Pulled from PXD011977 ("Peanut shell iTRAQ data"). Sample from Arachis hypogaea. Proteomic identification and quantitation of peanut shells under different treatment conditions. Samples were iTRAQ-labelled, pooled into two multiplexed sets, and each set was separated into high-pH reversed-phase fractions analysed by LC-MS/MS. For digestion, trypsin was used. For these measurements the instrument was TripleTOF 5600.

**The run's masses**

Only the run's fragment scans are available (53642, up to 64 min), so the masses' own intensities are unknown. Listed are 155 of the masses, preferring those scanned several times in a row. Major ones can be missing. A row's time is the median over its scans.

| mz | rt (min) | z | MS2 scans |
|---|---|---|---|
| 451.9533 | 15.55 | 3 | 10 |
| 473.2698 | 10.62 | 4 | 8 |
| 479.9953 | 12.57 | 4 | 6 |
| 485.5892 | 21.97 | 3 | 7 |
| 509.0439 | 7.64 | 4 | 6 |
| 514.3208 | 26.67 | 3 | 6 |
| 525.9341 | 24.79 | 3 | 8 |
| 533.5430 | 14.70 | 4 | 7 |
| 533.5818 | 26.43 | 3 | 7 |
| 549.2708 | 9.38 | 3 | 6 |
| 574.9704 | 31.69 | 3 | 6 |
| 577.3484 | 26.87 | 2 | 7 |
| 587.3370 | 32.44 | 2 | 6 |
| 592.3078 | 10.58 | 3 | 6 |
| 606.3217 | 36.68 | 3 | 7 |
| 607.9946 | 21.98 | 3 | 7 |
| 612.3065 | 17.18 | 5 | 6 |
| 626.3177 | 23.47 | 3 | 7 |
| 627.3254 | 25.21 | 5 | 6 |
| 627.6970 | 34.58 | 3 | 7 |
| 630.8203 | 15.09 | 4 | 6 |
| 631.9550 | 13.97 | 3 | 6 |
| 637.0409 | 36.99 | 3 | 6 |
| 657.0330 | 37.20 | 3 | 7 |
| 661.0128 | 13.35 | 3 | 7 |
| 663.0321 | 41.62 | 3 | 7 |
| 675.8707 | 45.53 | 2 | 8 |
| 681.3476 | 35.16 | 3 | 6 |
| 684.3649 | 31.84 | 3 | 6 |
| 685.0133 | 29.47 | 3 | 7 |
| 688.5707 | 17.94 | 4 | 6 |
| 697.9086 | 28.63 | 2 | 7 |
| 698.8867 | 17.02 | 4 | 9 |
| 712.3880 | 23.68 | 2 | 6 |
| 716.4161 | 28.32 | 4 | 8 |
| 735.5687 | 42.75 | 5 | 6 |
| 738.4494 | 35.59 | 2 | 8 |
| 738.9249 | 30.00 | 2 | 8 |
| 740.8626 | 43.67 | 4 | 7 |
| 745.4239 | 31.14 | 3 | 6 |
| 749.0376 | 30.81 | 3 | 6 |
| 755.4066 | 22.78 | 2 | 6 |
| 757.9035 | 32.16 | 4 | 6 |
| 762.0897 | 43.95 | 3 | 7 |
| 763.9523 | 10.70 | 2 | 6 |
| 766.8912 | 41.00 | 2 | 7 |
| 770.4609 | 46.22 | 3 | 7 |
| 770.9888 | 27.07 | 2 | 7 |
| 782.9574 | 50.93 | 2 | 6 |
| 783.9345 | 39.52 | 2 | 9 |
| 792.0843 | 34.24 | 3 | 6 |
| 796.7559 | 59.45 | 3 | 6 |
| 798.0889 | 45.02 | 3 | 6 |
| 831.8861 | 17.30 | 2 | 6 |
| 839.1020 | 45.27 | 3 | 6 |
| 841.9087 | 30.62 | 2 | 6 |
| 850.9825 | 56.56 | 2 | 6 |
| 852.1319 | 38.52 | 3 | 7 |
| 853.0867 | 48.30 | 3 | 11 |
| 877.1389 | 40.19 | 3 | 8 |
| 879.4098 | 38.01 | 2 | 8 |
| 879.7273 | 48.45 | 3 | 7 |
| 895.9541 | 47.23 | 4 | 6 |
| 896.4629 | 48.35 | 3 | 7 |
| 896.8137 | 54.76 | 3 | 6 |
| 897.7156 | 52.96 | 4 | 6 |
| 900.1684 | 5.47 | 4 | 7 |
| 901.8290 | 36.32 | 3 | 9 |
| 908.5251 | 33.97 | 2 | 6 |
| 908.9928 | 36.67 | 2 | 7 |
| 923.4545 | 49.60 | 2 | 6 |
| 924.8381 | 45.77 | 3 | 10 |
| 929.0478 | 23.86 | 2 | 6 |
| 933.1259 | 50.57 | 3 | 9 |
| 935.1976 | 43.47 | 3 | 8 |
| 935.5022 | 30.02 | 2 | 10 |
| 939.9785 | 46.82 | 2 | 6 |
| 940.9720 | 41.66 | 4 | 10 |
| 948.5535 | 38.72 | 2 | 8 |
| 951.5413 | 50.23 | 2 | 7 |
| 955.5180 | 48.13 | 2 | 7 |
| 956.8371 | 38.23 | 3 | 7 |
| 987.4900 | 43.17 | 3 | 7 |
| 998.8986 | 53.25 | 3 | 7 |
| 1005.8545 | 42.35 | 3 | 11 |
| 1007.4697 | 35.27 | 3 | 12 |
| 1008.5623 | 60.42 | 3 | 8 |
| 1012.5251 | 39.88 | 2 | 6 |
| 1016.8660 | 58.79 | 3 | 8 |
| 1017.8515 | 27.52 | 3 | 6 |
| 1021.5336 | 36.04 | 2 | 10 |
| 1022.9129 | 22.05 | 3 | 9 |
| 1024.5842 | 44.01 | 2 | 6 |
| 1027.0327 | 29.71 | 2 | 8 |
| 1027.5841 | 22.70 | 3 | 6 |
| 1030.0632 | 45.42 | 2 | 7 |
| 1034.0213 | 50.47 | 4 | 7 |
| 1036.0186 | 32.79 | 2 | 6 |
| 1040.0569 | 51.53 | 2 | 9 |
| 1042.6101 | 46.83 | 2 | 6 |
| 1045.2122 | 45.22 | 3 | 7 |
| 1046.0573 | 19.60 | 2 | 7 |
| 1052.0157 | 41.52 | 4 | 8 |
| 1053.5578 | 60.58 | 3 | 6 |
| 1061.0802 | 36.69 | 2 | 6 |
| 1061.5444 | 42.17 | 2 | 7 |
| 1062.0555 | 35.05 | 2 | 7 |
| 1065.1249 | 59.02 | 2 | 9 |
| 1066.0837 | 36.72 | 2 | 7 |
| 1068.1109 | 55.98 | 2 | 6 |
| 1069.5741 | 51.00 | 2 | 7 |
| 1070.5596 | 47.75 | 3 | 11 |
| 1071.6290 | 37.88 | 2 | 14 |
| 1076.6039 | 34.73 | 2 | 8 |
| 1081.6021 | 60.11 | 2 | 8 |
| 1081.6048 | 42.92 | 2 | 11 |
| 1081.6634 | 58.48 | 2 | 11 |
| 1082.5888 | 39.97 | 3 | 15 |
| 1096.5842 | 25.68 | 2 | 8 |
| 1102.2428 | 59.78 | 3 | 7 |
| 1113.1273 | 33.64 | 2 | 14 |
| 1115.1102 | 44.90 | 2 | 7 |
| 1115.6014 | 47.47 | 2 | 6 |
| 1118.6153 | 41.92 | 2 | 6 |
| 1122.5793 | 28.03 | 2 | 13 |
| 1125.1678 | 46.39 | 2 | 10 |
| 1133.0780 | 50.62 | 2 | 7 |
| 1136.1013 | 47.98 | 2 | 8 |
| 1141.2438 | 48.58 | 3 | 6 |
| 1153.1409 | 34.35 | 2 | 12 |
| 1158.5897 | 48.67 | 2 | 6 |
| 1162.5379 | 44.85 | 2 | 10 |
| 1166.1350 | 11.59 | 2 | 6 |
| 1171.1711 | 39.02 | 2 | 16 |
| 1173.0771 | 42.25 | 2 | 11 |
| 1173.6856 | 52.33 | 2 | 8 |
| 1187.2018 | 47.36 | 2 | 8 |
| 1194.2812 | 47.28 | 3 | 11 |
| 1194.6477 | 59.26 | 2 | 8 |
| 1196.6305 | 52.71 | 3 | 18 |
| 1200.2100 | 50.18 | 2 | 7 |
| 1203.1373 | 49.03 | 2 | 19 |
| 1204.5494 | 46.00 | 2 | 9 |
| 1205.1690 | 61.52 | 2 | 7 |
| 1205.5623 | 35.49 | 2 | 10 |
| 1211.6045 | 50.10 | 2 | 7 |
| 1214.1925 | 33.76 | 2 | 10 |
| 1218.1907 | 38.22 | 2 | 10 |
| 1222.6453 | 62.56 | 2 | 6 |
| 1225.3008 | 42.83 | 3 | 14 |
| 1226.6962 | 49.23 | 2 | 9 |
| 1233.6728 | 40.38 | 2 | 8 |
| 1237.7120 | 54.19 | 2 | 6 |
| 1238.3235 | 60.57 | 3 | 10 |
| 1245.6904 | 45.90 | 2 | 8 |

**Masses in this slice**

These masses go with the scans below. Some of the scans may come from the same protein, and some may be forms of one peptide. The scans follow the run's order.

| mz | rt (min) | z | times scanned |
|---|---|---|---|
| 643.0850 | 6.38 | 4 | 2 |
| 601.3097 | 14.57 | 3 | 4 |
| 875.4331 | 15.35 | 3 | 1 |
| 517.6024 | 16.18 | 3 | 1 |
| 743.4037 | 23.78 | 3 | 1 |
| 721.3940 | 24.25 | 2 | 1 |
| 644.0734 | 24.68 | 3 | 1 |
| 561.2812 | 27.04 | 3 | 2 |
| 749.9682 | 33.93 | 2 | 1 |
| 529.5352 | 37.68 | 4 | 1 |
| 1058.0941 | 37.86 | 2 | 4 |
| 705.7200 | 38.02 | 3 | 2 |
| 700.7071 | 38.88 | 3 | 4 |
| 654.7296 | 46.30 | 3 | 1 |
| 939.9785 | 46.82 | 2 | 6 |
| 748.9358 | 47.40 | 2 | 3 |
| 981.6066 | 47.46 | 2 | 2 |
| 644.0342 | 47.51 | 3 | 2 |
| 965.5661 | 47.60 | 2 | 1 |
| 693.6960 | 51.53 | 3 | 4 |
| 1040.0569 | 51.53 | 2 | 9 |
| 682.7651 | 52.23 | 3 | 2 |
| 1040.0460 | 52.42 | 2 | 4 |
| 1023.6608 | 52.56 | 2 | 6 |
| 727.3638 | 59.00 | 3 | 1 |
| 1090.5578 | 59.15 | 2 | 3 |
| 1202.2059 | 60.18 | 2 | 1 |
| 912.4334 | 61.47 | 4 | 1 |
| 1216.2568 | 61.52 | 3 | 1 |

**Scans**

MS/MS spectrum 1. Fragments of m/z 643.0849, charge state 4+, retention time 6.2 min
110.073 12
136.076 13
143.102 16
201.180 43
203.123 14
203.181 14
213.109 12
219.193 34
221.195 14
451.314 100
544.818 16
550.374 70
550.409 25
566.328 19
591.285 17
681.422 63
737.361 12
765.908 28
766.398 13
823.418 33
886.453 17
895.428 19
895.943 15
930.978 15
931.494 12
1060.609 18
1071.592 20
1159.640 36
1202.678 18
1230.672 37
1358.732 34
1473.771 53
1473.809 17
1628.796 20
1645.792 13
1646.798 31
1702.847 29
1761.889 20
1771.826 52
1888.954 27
Candidates, best first:
1. (itraq8)-RREEAAAAAQDGN(deam)GSVMVK(itraq8) [fairly high, 90%]
Labelled peaks:
y1: 451.314
y2: 550.374
y3: 681.422
b7^2+: 544.818
b8: 1159.640
b9: 1230.672
b10: 1358.732
b11: 1473.771
b12^2+: 765.908
b13: 1645.792
b13^2+: 823.418
b14: 1702.847
b15^2+: 895.428
b16: 1888.954
b7-NH3: 1071.592
b13-NH3: 1628.796
b15-H2O: 1771.826
a9: 1202.678

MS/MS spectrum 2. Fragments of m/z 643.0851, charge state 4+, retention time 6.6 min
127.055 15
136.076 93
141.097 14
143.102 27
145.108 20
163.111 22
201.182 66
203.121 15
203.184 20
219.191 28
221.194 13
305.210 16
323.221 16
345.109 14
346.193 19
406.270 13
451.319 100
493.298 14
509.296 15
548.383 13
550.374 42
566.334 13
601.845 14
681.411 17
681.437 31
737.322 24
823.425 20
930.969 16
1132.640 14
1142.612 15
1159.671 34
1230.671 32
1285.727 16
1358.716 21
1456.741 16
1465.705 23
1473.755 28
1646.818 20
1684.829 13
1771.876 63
Candidates, best first:
1. (itraq8)-RREEAAAAAQDGN(deam)GSVMVK(itraq8) [low, 40%]
Labelled peaks:
y1: 451.319
y3: 681.437
b6^2+: 509.296
b8: 1159.671
b9: 1230.671
b11: 1473.755
b13^2+: 823.425
b8-NH3: 1142.612
b11-NH3: 1456.741
b14-H2O: 1684.829
b15-H2O: 1771.876
int DGN(deam)G: 345.109

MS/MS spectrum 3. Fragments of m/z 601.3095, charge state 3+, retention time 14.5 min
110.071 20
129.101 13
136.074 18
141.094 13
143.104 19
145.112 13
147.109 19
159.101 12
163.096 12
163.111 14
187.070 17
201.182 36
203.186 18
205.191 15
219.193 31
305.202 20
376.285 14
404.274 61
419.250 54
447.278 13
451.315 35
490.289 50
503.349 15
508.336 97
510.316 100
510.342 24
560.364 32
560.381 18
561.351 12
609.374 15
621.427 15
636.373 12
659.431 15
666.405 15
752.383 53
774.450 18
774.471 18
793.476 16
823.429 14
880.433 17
Candidates, best first:
1. (itraq8)-NAFDAGEDGLGK(itraq8) [high, 99%]
Labelled peaks:
y1: 451.315
y2: 508.336
y3: 621.427
y5: 793.476
b1: 419.250
b2: 490.289
b4: 752.383
b5: 823.429
b6: 880.433
a3: 609.374

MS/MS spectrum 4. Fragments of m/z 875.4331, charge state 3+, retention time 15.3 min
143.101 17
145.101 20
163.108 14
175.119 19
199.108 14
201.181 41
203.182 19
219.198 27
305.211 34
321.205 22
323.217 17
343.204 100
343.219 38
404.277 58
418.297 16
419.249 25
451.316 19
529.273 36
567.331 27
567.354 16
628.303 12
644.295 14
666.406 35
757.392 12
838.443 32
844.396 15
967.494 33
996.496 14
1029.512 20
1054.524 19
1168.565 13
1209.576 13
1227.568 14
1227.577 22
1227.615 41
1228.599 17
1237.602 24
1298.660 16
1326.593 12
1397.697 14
Candidates, best first:
1. (itraq8)-VYVGDESNSAAPTGQSIDADPAR [high, 99%]
Labelled peaks:
y1: 175.119
y3: 343.204
y5: 529.273
y6: 644.295
y7: 757.392
y10: 1029.512
y12: 1227.615
b1: 404.277
b2: 567.354
b3: 666.406
b6: 967.494
b7: 1054.524
b8: 1168.565
b11: 1397.697
y12-H2O: 1209.576
b9-H2O: 1237.602
int PT: 199.108
intact tag: 305.211

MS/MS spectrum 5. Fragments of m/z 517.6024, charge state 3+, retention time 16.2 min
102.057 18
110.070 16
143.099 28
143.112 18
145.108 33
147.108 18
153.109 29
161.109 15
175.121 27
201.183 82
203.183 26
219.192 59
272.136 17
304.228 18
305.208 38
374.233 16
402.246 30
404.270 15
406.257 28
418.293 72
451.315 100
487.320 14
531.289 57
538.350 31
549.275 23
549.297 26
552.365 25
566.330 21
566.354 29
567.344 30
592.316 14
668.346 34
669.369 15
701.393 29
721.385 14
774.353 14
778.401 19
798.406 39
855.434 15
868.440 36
Candidates, best first:
1. (itraq8)-LSTDEGLEINR [high, 99%]
Labelled peaks:
y1: 175.121
y3: 402.246
y4: 531.289
y6: 701.393
b1: 418.293
y2-NH3: 272.136
b2-H2O: 487.320
imm E: 102.057

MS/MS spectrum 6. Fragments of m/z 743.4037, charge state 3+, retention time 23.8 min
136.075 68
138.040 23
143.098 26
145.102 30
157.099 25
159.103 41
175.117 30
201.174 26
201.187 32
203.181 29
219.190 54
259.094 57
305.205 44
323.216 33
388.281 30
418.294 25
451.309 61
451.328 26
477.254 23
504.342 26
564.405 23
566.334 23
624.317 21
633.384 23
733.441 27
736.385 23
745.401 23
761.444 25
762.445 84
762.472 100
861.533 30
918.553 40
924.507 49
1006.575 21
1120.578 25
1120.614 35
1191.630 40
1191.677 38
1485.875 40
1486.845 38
Candidates, best first:
1. K(itraq8)AEQYLADSGVPYTIIR [high, 99%]
Labelled peaks:
y1: 175.117
y6: 762.445
y8: 918.553
y10: 1120.614
y11: 1191.630
b2: 504.342
b3: 633.384
b4: 761.444
b5: 924.507
imm Y: 136.075

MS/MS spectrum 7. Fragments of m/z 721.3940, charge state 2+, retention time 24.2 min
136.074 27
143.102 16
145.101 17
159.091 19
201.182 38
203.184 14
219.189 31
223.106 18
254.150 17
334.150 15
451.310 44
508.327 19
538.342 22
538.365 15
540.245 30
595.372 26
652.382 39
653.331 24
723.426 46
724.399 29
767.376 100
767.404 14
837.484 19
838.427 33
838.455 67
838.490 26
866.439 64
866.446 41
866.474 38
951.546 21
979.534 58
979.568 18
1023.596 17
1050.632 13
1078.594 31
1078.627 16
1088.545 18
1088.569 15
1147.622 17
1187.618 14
Candidates, best first:
1. VATFWIESGK(itraq8) [low, 60%]
Labelled peaks:
y1: 451.310
y3: 595.372
y5: 837.484
y6: 1023.596
b3-H2O: 254.150
imm W: 159.091

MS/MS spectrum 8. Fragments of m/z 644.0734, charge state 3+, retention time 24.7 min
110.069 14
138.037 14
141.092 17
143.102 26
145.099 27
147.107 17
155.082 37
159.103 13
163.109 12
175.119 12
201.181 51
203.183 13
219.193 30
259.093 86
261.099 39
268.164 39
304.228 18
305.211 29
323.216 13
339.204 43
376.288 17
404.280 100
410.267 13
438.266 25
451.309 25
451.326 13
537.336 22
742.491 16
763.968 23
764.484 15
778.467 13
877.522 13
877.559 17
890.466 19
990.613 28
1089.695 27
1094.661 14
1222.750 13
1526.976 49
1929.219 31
Candidates, best first:
1. (itraq8)-VPGLAVVIVGNRK(itraq8) [fairly high, 90%]
Labelled peaks:
y1: 451.326
y5: 877.559
y7: 1089.695
y12: 1526.976
b1: 404.280
b5: 742.491
a1: 376.288
int PGLA: 339.204

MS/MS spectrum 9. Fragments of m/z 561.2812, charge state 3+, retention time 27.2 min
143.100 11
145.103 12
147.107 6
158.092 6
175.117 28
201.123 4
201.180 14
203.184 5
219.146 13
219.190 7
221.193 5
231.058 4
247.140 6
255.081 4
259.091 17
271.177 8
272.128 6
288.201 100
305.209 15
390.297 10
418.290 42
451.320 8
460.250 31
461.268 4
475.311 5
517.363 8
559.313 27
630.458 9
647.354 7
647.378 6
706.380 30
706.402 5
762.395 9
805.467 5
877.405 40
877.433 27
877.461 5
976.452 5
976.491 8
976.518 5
Candidates, best first:
1. (itraq8)-IGGDDDVFVGDIR [high, 99%]
Labelled peaks:
y1: 175.117
y2: 288.201
y4: 460.250
y5: 559.313
y6: 706.380
y7: 805.467
b1: 418.290
b2: 475.311
b4: 647.378
b5: 762.395
b6: 877.433
b7: 976.491
y1-NH3: 158.092
y2-NH3: 271.177
a1: 390.297
int VF-CO: 219.146
int DD: 231.058
int VF: 247.140
intact tag: 305.209

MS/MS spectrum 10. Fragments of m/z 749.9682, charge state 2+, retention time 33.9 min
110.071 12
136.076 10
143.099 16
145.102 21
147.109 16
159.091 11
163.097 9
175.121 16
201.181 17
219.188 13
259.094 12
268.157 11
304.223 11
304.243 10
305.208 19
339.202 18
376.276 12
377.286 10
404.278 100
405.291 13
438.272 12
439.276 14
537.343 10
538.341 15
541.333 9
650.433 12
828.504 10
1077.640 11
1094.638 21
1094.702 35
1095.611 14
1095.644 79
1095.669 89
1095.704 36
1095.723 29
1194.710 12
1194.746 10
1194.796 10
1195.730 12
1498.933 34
Candidates, best first:
1. (itraq8)-VPGLAVVIVGN(deam)R [very low, 30%]
Labelled peaks:
y1: 175.121
y8: 828.504
y11: 1095.644
b1: 404.278
parent: 1498.933
int PGLA: 339.202
int PGLAV: 438.272
int PGLAVV: 537.343

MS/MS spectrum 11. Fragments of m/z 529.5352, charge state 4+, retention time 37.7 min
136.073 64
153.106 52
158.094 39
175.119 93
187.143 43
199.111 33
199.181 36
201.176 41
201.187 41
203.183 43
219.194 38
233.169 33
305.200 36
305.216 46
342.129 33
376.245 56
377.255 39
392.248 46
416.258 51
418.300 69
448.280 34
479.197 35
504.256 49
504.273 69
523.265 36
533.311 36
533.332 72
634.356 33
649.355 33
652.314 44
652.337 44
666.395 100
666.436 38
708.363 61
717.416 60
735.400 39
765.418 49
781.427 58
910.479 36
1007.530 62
Candidates, best first:
1. (itraq8)-LDTTIIFPEDHLLQR [high, 99%]
Labelled peaks:
y1: 175.119
y3: 416.258
y5: 666.395
y6: 781.427
y7: 910.479
y8: 1007.530
y8^2+: 504.273
b1: 418.300
b2: 533.332
y1-NH3: 158.094
b4-H2O: 717.416
int PED: 342.129

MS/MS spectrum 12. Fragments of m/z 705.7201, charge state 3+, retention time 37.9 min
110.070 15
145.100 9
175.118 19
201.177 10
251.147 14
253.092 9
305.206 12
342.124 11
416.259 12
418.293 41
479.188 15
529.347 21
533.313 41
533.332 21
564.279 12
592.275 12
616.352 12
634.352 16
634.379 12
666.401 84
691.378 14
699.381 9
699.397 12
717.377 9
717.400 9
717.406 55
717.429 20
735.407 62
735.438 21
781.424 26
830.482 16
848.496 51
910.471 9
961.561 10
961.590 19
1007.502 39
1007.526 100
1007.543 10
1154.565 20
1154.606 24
Same neutral mass as scan 11, in a different charge state and at about the same time. Shared peaks include scan 11's b1, b2, y1, y3, y5, y6, y7 and y8.
Candidates, best first:
1. (itraq8)-LDTTIIFPEDHLLQR [high, 99%]
Labelled peaks:
y1: 175.118
y3: 416.259
y4: 529.347
y5: 666.401
y6: 781.424
y7: 910.471
y8: 1007.526
y9: 1154.606
y10^2+: 634.352
b1: 418.293
b2: 533.332
b3: 634.379
b4: 735.407
b5: 848.496
b6: 961.590
b3-H2O: 616.352
b4-H2O: 717.406
b5-H2O: 830.482
int HL: 251.147
int DH: 253.092
int PEDH: 479.188
int PEDHL: 592.275
imm H: 110.070

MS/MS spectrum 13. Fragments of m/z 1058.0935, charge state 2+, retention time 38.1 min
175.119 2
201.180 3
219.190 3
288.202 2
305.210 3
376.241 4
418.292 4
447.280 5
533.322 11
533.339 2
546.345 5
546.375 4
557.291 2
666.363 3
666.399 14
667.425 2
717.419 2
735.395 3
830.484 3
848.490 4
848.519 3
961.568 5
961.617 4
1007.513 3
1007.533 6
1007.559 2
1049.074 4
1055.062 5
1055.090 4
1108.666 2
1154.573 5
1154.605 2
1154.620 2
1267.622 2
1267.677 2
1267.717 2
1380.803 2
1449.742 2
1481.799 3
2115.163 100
The same neutral mass as scan 12, in a different charge state and at about the same time. The peaks in common include scan 12's b1, b2, b5, b6, y1, y5, y8 and y9.
Candidates, best first:
1. (itraq8)-LDTTIIFPEDHLLQR [high, 98%]
Labelled peaks:
y1: 175.119
y5: 666.399
y8: 1007.533
y9: 1154.605
y10: 1267.677
y12: 1481.799
b1: 418.292
b2: 533.322
b5: 848.490
b6: 961.568
b7: 1108.666
b4-H2O: 717.419
b5-H2O: 830.484
parent-H2O^2+: 1049.074
parent: 2115.163
intact tag: 305.210

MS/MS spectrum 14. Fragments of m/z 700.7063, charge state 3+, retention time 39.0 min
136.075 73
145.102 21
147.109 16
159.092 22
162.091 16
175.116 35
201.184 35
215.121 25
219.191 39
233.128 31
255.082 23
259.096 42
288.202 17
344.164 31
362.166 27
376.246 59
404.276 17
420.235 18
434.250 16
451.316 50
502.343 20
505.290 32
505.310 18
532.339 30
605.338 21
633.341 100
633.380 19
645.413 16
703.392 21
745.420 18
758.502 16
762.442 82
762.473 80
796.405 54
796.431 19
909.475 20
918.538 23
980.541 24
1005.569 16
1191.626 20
Against scan 6, this peptide measures about 128.09 Da lighter. The peaks in common include scan 6's y1, y6, y8 and y11. Shifted by that mass: scan 6's b2 to 376.246 (b1 here), b3 to 505.290 (b2 here), b4 to 633.341 (b3 here), b5 to 796.405 (b4 here).
Candidates, best first:
1. (itraq8)-AEQYLADSGVPYTIIR [high, 99%]
Labelled peaks:
y1: 175.116
y2: 288.202
y4: 502.343
y6: 762.442
y8: 918.538
y9: 1005.569
y11: 1191.626
b1: 376.246
b2: 505.290
b3: 633.341
b4: 796.405
b5: 909.475
b6: 980.541
y6-NH3: 745.420
int PYT: 362.166
imm Y: 136.075

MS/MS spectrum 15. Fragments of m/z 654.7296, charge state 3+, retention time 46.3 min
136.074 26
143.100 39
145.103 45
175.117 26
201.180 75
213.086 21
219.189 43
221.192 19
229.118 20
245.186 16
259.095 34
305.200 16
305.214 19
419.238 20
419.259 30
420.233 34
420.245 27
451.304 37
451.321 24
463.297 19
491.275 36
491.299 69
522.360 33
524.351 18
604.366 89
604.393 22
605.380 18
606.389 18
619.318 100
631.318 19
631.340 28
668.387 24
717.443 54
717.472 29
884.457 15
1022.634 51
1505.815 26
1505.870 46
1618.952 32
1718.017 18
Candidates, best first:
1. (itraq8)-N(deam)GLK(itraq8)PSELGLVLL [high, 98%]
Labelled peaks:
y2: 245.186
b1: 420.233
b4: 1022.634
b7^2+: 668.387
b9: 1505.870
b10: 1618.952
b11: 1718.017

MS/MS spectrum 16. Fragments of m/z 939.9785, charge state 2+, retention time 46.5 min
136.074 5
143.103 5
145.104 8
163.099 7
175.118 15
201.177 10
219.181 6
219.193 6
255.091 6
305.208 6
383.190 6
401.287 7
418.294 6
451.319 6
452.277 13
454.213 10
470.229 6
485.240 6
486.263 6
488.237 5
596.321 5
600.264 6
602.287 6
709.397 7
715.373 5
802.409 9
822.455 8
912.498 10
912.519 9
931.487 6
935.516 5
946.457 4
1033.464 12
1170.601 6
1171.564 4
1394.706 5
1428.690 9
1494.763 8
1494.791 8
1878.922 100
Candidates, best first:
1. (itraq8)-FQELLQTDDFYR [fairly high, 90%]
Labelled peaks:
y1: 175.118
y3: 485.240
y4: 600.264
b1: 452.277
b4: 822.455
b9: 1394.706
imm Y: 136.074
intact tag: 305.208

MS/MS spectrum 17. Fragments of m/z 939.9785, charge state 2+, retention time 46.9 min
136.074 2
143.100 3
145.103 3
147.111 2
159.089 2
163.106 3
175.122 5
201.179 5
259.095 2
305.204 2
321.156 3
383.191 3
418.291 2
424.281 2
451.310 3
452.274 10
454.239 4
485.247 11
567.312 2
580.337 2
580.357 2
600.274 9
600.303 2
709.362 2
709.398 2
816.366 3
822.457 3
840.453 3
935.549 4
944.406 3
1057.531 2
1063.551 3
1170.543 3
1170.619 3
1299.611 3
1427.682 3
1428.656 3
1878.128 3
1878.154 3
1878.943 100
Same precursor as scan 16 and at about the same time. The peaks in common include that scan's b1, b4, y1, y3 and y4.
Candidates, best first:
1. (itraq8)-FQELLQTDDFYR [high, 99%]
Labelled peaks:
y1: 175.122
y3: 485.247
y4: 600.274
y6: 816.366
y7: 944.406
y10: 1299.611
y11: 1427.682
b1: 452.274
b2: 580.337
b4: 822.457
b5: 935.549
y2-NH3: 321.156
a1: 424.281
parent: 1878.943
imm Y: 136.074

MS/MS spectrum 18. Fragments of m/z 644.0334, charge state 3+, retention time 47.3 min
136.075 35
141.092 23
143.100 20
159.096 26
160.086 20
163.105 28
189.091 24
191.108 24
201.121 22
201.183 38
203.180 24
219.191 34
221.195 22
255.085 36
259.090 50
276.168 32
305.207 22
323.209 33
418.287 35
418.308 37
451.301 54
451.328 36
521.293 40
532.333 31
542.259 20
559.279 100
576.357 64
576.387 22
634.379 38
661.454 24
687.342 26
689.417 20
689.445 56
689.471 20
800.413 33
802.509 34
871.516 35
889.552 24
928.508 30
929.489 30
Candidates, best first:
1. (itraq8)-LTGILSLGALQPGETR [fairly high, 90%]
Labelled peaks:
y2: 276.168
y5: 559.279
y6: 687.342
y7: 800.413
y10^2+: 521.293
b1: 418.287
b3: 576.357
b4: 689.445
b6: 889.552
y5-NH3: 542.259
a4: 661.454
intact tag: 305.207

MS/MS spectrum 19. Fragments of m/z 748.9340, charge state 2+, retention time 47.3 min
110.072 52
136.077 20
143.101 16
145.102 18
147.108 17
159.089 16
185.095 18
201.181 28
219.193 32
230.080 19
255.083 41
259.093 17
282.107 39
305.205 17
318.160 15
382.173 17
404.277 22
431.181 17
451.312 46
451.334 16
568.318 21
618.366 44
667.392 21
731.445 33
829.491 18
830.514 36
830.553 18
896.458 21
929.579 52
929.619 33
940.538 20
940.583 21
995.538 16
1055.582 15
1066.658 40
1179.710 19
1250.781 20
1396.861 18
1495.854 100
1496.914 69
Candidates, best first: not identified

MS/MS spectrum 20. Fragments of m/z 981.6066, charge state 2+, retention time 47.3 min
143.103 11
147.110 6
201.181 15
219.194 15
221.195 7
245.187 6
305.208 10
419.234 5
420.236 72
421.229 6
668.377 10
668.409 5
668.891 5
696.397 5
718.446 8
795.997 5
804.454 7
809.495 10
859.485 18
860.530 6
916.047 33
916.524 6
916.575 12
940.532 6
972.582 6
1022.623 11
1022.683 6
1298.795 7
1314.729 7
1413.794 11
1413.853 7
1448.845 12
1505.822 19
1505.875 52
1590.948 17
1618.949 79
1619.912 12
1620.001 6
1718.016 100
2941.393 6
Same neutral mass as scan 15, at another charge. The peaks in common include that scan's b1, b4, b7^2+, b9, b10, b11 and y2.
Candidates, best first:
1. (itraq8)-N(deam)GLK(itraq8)PSELGLVLL [high, 99%]
Labelled peaks:
y2: 245.187
b1: 420.236
b4: 1022.623
b7^2+: 668.377
b8: 1448.845
b9: 1505.875
b10: 1618.949
b11: 1718.016
b12^2+: 916.047
a10: 1590.948
parent-H2O^2+: 972.582
intact tag: 305.208

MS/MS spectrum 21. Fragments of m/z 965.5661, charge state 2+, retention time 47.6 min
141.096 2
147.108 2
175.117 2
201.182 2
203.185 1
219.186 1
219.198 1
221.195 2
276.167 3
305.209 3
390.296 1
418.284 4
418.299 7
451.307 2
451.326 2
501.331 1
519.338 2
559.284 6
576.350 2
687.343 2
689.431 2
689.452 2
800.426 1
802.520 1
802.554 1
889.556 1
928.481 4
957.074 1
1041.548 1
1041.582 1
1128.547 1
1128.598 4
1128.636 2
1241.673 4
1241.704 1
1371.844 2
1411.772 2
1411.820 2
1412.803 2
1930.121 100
Same neutral mass as scan 18, at another charge and at about the same time. Recurring here: scan 18's b4, b6, y2, y5, y6 and y7.
Candidates, best first:
1. (itraq8)-LTGILSLGALQPGETR [high, 99%]
Labelled peaks:
y1: 175.117
y2: 276.167
y5: 559.284
y6: 687.343
y7: 800.426
y9: 928.481
y10: 1041.582
y11: 1128.598
y12: 1241.673
y14: 1411.772
b1: 418.299
b2: 519.338
b4: 689.452
b5: 802.520
b6: 889.556
b11: 1371.844
b2-H2O: 501.331
a1: 390.296
parent: 1930.121
intact tag: 305.209

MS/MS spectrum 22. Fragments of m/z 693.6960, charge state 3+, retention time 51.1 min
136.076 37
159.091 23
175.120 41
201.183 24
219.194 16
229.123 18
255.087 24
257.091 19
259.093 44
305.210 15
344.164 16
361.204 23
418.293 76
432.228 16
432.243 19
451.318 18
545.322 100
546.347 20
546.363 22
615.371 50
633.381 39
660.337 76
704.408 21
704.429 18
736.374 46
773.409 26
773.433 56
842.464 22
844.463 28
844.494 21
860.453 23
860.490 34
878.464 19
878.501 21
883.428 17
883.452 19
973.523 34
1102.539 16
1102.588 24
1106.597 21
Candidates, best first:
1. (itraq8)-LQSASSVEEALDIAWR [high, 99%]
Labelled peaks:
y1: 175.120
y2: 361.204
y3: 432.228
y4: 545.322
y5: 660.337
y6: 773.433
y7: 844.463
y8: 973.523
y9: 1102.539
b1: 418.293
b2: 546.363
b3: 633.381
b4: 704.429
b6: 878.501
b8: 1106.597
b3-H2O: 615.371
b6-H2O: 860.490
int EE: 259.093
imm W: 159.091

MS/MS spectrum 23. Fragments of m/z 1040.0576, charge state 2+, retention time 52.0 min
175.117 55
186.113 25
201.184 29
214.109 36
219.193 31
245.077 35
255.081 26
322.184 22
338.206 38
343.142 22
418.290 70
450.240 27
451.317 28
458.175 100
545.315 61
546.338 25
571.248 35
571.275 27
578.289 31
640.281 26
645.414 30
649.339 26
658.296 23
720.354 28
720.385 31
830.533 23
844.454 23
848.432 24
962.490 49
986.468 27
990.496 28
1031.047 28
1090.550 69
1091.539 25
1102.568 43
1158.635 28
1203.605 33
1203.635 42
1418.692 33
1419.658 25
Same neutral mass as scan 22, in a different charge state. The peaks in common include that scan's b1, y1, y4 and y7.
Candidates, best first:
1. (itraq8)-LQSASSVEEALDIAWR [fairly high, 90%]
Labelled peaks:
y1: 175.117
y4: 545.315
y7: 844.454
y9: 1102.568
b1: 418.290
parent-H2O^2+: 1031.047

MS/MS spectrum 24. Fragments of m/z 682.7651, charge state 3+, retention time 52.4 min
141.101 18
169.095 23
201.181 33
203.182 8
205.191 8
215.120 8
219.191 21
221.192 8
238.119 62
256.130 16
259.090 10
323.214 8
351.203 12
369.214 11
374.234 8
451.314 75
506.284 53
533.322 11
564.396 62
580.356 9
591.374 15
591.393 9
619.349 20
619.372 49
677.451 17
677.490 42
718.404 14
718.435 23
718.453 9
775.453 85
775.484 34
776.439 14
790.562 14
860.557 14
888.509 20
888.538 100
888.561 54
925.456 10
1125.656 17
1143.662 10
Candidates, best first:
1. (itraq8)-SNIVGLPASLLLLK(itraq8) [high, 99%]
Labelled peaks:
y1: 451.314
y2: 564.396
y3: 677.490
y4: 790.562
b2: 506.284
b3: 619.372
b4: 718.435
b5: 775.453
b6: 888.538
b9: 1143.662
b9-H2O: 1125.656
a3: 591.374
int PA-CO: 141.101
int PA: 169.095

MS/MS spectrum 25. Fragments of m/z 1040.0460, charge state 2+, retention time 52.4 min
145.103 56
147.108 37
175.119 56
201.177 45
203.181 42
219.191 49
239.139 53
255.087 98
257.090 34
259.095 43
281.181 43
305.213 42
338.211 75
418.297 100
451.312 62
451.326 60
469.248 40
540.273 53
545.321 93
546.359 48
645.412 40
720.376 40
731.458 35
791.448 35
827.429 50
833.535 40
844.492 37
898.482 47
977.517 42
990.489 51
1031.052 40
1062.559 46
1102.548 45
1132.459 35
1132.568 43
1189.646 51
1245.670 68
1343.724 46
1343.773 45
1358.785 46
Same neutral mass as scan 22, at another charge. Recurring here: scan 22's b1, b2, y1, y4 and y9.
Candidates, best first:
1. (itraq8)-LQSASSVEEALDIAWR [fairly high, 90%]
Labelled peaks:
y1: 175.119
y4: 545.321
y9: 1102.548
b1: 418.297
b2: 546.359
b5: 791.448
y7-NH3: 827.429
parent-H2O^2+: 1031.052
intact tag: 305.213

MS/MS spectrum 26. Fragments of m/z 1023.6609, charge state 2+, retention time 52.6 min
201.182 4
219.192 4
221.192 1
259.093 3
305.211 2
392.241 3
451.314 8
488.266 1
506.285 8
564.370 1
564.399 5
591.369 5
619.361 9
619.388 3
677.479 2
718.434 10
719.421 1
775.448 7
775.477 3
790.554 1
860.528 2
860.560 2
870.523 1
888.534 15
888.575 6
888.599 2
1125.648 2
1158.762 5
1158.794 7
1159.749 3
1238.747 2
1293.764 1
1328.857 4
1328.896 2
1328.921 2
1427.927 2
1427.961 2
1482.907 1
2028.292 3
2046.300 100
Same neutral mass as scan 24, at another charge and at about the same time. Shared peaks include that scan's b3, b4, b5, b6, y1, y2, y3 and y4.
Candidates, best first:
1. (itraq8)-SNIVGLPASLLLLK(itraq8) [high, 99%]
Labelled peaks:
y1: 451.314
y2: 564.399
y3: 677.479
y4: 790.554
y8: 1158.762
y10: 1328.896
y11: 1427.961
b1: 392.241
b2: 506.285
b3: 619.361
b4: 718.434
b5: 775.448
b6: 888.534
b12: 1482.907
b2-H2O: 488.266
b6-H2O: 870.523
b9-H2O: 1125.648
b10-H2O: 1238.747
a3: 591.369
parent: 2046.300
intact tag: 305.211

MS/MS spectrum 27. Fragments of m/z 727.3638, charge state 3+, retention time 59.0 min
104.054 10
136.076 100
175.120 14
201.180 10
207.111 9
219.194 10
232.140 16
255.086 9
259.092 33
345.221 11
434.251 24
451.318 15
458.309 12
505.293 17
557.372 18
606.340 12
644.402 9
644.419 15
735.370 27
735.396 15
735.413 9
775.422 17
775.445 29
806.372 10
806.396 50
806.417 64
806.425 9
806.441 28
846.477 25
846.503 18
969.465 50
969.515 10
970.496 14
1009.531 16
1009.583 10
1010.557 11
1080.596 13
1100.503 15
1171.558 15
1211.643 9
Candidates, best first:
1. (itraq8)-EATEAYMAYAMSVLLGR [high, 99%]
Labelled peaks:
y1: 175.120
y2: 232.140
y3: 345.221
y4: 458.309
y5: 557.372
y6: 644.402
y7: 775.445
y8: 846.477
y9: 1009.531
y10: 1080.596
y11: 1211.643
b1: 434.251
b2: 505.293
b3: 606.340
b4: 735.370
b5: 806.417
b6: 969.465
b7: 1100.503
b8: 1171.558
imm M: 104.054
imm Y: 136.076

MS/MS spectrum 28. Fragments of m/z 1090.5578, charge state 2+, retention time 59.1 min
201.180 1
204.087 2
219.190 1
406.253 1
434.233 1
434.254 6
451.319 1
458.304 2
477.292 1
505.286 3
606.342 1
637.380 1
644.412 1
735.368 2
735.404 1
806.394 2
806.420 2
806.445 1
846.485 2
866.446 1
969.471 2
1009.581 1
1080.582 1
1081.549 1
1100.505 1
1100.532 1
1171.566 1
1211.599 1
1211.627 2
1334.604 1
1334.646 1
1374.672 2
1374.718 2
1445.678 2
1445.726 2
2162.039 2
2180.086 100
Same neutral mass as scan 27, at another charge and at about the same time. Recurring here: that scan's b5, b6, b8, y4, y6, y8, y10 and y11.
Candidates, best first:
1. (itraq8)-EATEAYMAYAMSVLLGR [high, 99%]
Labelled peaks:
y4: 458.304
y6: 644.412
y8: 846.485
y10: 1080.582
y11: 1211.627
y12: 1374.672
y13: 1445.726
b1: 434.254
b2: 505.286
b3: 606.342
b4: 735.368
b5: 806.420
b6: 969.471
b7: 1100.532
b8: 1171.566
b9: 1334.604
a1: 406.253
a2: 477.292
parent-H2O^2+: 1081.549
parent: 2180.086

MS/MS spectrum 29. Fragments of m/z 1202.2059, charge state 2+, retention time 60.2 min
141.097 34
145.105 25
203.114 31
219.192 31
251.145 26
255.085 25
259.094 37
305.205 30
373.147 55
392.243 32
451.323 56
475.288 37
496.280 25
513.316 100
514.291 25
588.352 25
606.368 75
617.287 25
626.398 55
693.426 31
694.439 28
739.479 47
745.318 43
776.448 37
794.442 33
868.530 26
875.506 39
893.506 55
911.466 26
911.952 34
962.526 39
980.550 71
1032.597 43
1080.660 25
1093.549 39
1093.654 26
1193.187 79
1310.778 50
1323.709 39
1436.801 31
Candidates, best first:
1. (itraq8)-STLSTVSLTELVELLPQLR [high, 99%]
Labelled peaks:
y4: 513.316
y5: 626.398
y6: 739.479
y7: 868.530
y9: 1080.660
y11: 1310.778
b1: 392.243
b3: 606.368
b5: 794.442
b6: 893.506
b7: 980.550
b8: 1093.654
b10: 1323.709
b11: 1436.801
y4-NH3: 496.280
b2-H2O: 475.288
b3-H2O: 588.352
b5-H2O: 776.448
b6-H2O: 875.506
b7-H2O: 962.526
parent-H2O^2+: 1193.187

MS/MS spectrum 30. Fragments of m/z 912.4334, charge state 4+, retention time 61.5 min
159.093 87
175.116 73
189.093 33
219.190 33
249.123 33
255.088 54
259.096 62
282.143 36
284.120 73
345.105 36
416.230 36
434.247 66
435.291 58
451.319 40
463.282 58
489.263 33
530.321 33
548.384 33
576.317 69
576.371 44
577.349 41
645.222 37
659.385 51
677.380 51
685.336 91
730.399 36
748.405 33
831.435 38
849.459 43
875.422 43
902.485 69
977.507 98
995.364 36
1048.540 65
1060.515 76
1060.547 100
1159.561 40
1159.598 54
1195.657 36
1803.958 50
Candidates, best first:
1. (itraq8)-EAATATAGAFPADMDDAYDWLVSVNDDILER [fairly high, 90%]
Labelled peaks:
y1: 175.116
y4: 530.321
y9: 1060.515
y10: 1159.598
b1: 434.247
b3: 576.317
b4: 677.380
b5: 748.405
b6: 849.459
b8: 977.507
b9: 1048.540
b5-H2O: 730.399
b6-H2O: 831.435
b7-H2O: 902.485
int PAD: 284.120
imm W: 159.093

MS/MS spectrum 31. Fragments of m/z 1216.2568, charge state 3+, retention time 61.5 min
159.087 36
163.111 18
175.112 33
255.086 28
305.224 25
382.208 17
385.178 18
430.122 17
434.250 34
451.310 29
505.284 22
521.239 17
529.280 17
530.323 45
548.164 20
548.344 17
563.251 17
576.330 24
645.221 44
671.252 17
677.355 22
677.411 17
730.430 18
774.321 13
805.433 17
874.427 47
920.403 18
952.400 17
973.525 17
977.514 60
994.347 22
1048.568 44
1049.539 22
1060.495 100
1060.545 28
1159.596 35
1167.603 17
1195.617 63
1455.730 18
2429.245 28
Same neutral mass as scan 30, at another charge and at about the same time. Recurring here: scan 30's b1, b3, b8, y4 and y10.
Candidates, best first:
1. (itraq8)-EAATATAGAFPADMDDAYDWLVSVNDDILER [fairly high, 90%]
Labelled peaks:
y4: 530.323
y7: 874.427
y9: 1060.545
y10: 1159.596
b1: 434.250
b2: 505.284
b3: 576.330
b8: 977.514
b9: 1048.568
b10: 1195.617
a3: 548.344
int PADMDD: 645.221

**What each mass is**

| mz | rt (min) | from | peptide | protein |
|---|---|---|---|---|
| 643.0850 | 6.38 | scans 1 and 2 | (itraq8)-RREEAAAAAQDGN(deam)GSVMVK(itraq8) | DNA gyrase subunit A, chloroplastic/mitochondrial (A0A445B1K5) |
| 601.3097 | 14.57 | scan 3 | (itraq8)-NAFDAGEDGLGK(itraq8) | Amine oxidase (A0A444Z768) |
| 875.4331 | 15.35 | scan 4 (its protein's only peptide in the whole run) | (itraq8)-VYVGDESNSAAPTGQSIDADPAR | Lunapark zinc ribbon domain-containing protein (A0A444YUP8) (rests on one peptide) |
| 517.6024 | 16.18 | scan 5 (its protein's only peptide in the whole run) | (itraq8)-LSTDEGLEINR | FATA (rests on one peptide) |
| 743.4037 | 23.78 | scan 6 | K(itraq8)AEQYLADSGVPYTIIR | NAD(P)-binding domain-containing protein (A0A445AJ72) |
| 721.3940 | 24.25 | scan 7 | VATFWIESGK(itraq8) (uncertain) | monodehydroascorbate reductase (NADH) (A0A444ZZ66), if the peptide is right |
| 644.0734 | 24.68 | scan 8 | (itraq8)-VPGLAVVIVGNRK(itraq8) | Uncharacterized protein (A0A444YI88) |
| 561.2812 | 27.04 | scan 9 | (itraq8)-IGGDDDVFVGDIR | NAD(P)-binding domain-containing protein (A0A445AJ72) |
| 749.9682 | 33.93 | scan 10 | (itraq8)-VPGLAVVIVGN(deam)R (only a guess) | Uncharacterized protein (A0A444YI88), if the peptide is right |
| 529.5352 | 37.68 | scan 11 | (itraq8)-LDTTIIFPEDHLLQR | monodehydroascorbate reductase (NADH) (A0A444ZZ66) |
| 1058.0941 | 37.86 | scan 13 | (itraq8)-LDTTIIFPEDHLLQR | monodehydroascorbate reductase (NADH) (A0A444ZZ66) |
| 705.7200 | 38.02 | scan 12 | (itraq8)-LDTTIIFPEDHLLQR | monodehydroascorbate reductase (NADH) (A0A444ZZ66) |
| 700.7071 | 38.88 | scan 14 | (itraq8)-AEQYLADSGVPYTIIR | NAD(P)-binding domain-containing protein (A0A445AJ72) |
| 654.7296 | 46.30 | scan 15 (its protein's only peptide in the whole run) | (itraq8)-N(deam)GLK(itraq8)PSELGLVLL | Glycylpeptide N-tetradecanoyltransferase (A0A445BNR8) (rests on one peptide) |
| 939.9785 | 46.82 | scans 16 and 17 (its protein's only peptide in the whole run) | (itraq8)-FQELLQTDDFYR | ER membrane protein complex subunit 10 (A0A444ZQW5) (rests on one peptide) |
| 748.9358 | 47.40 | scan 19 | unknown | - |
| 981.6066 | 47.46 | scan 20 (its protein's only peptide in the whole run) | (itraq8)-N(deam)GLK(itraq8)PSELGLVLL | Glycylpeptide N-tetradecanoyltransferase (A0A445BNR8) (rests on one peptide) |
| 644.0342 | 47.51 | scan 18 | (itraq8)-LTGILSLGALQPGETR | Amine oxidase (A0A444Z768) |
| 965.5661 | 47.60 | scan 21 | (itraq8)-LTGILSLGALQPGETR | Amine oxidase (A0A444Z768) |
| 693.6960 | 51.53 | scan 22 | (itraq8)-LQSASSVEEALDIAWR | monodehydroascorbate reductase (NADH) (A0A444ZZ66) |
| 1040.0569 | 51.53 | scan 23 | (itraq8)-LQSASSVEEALDIAWR | monodehydroascorbate reductase (NADH) (A0A444ZZ66) |
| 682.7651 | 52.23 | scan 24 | (itraq8)-SNIVGLPASLLLLK(itraq8) | Uncharacterized protein (A0A444YI88) |
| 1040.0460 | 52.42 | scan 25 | (itraq8)-LQSASSVEEALDIAWR | monodehydroascorbate reductase (NADH) (A0A444ZZ66) |
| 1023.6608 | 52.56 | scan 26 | (itraq8)-SNIVGLPASLLLLK(itraq8) | Uncharacterized protein (A0A444YI88) |
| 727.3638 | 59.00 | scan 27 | (itraq8)-EATEAYMAYAMSVLLGR | DNA gyrase subunit A, chloroplastic/mitochondrial (A0A445B1K5) |
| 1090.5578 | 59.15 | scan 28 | (itraq8)-EATEAYMAYAMSVLLGR | DNA gyrase subunit A, chloroplastic/mitochondrial (A0A445B1K5) |
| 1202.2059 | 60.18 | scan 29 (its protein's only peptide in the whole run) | (itraq8)-STLSTVSLTELVELLPQLR | EF-hand domain-containing protein (A0A445BD01) (rests on one peptide) |
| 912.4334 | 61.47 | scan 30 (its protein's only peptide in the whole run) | (itraq8)-EAATATAGAFPADMDDAYDWLVSVNDDILER | HRDC domain-containing protein (A0A445B1N3) (rests on one peptide) |
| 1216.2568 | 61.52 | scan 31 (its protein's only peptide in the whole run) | (itraq8)-EAATATAGAFPADMDDAYDWLVSVNDDILER | HRDC domain-containing protein (A0A445B1N3) (rests on one peptide) |

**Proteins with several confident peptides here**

- Scans 1, 27 and 28: 2 peptides of DNA gyrase subunit A, chloroplastic/mitochondrial (Ahy_A10g047099, A0A445B1K5). These scans cover residues 75-93 and 109-125 of its 945 residues. Scan 2 may belong here too.
- Scans 3, 18 and 21: 2 peptides of Amine oxidase (Ahy_B05g078475, A0A444Z768). These scans cover residues 406-417 and 529-544 of its 785 residues.
- Scans 6, 9 and 14: 3 peptides of NAD(P)-binding domain-containing protein (Ahy_B02g060727, A0A445AJ72). These scans cover residues 48-60 and 159-175 of its 255 residues.
- Scans 8, 24 and 26: 2 peptides of Uncharacterized protein (Ahy_B06g080530, A0A444YI88). These scans cover residues 100-112 and 270-283 of its 395 residues. Scan 10 may belong here too.
- Scans 11, 12, 13, 22, 23 and 25: 2 peptides of monodehydroascorbate reductase (NADH) (Ahy_B03g064228, A0A444ZZ66). These scans cover residues 240-254 and 474-489 of its 497 residues. Scan 7 may belong here too.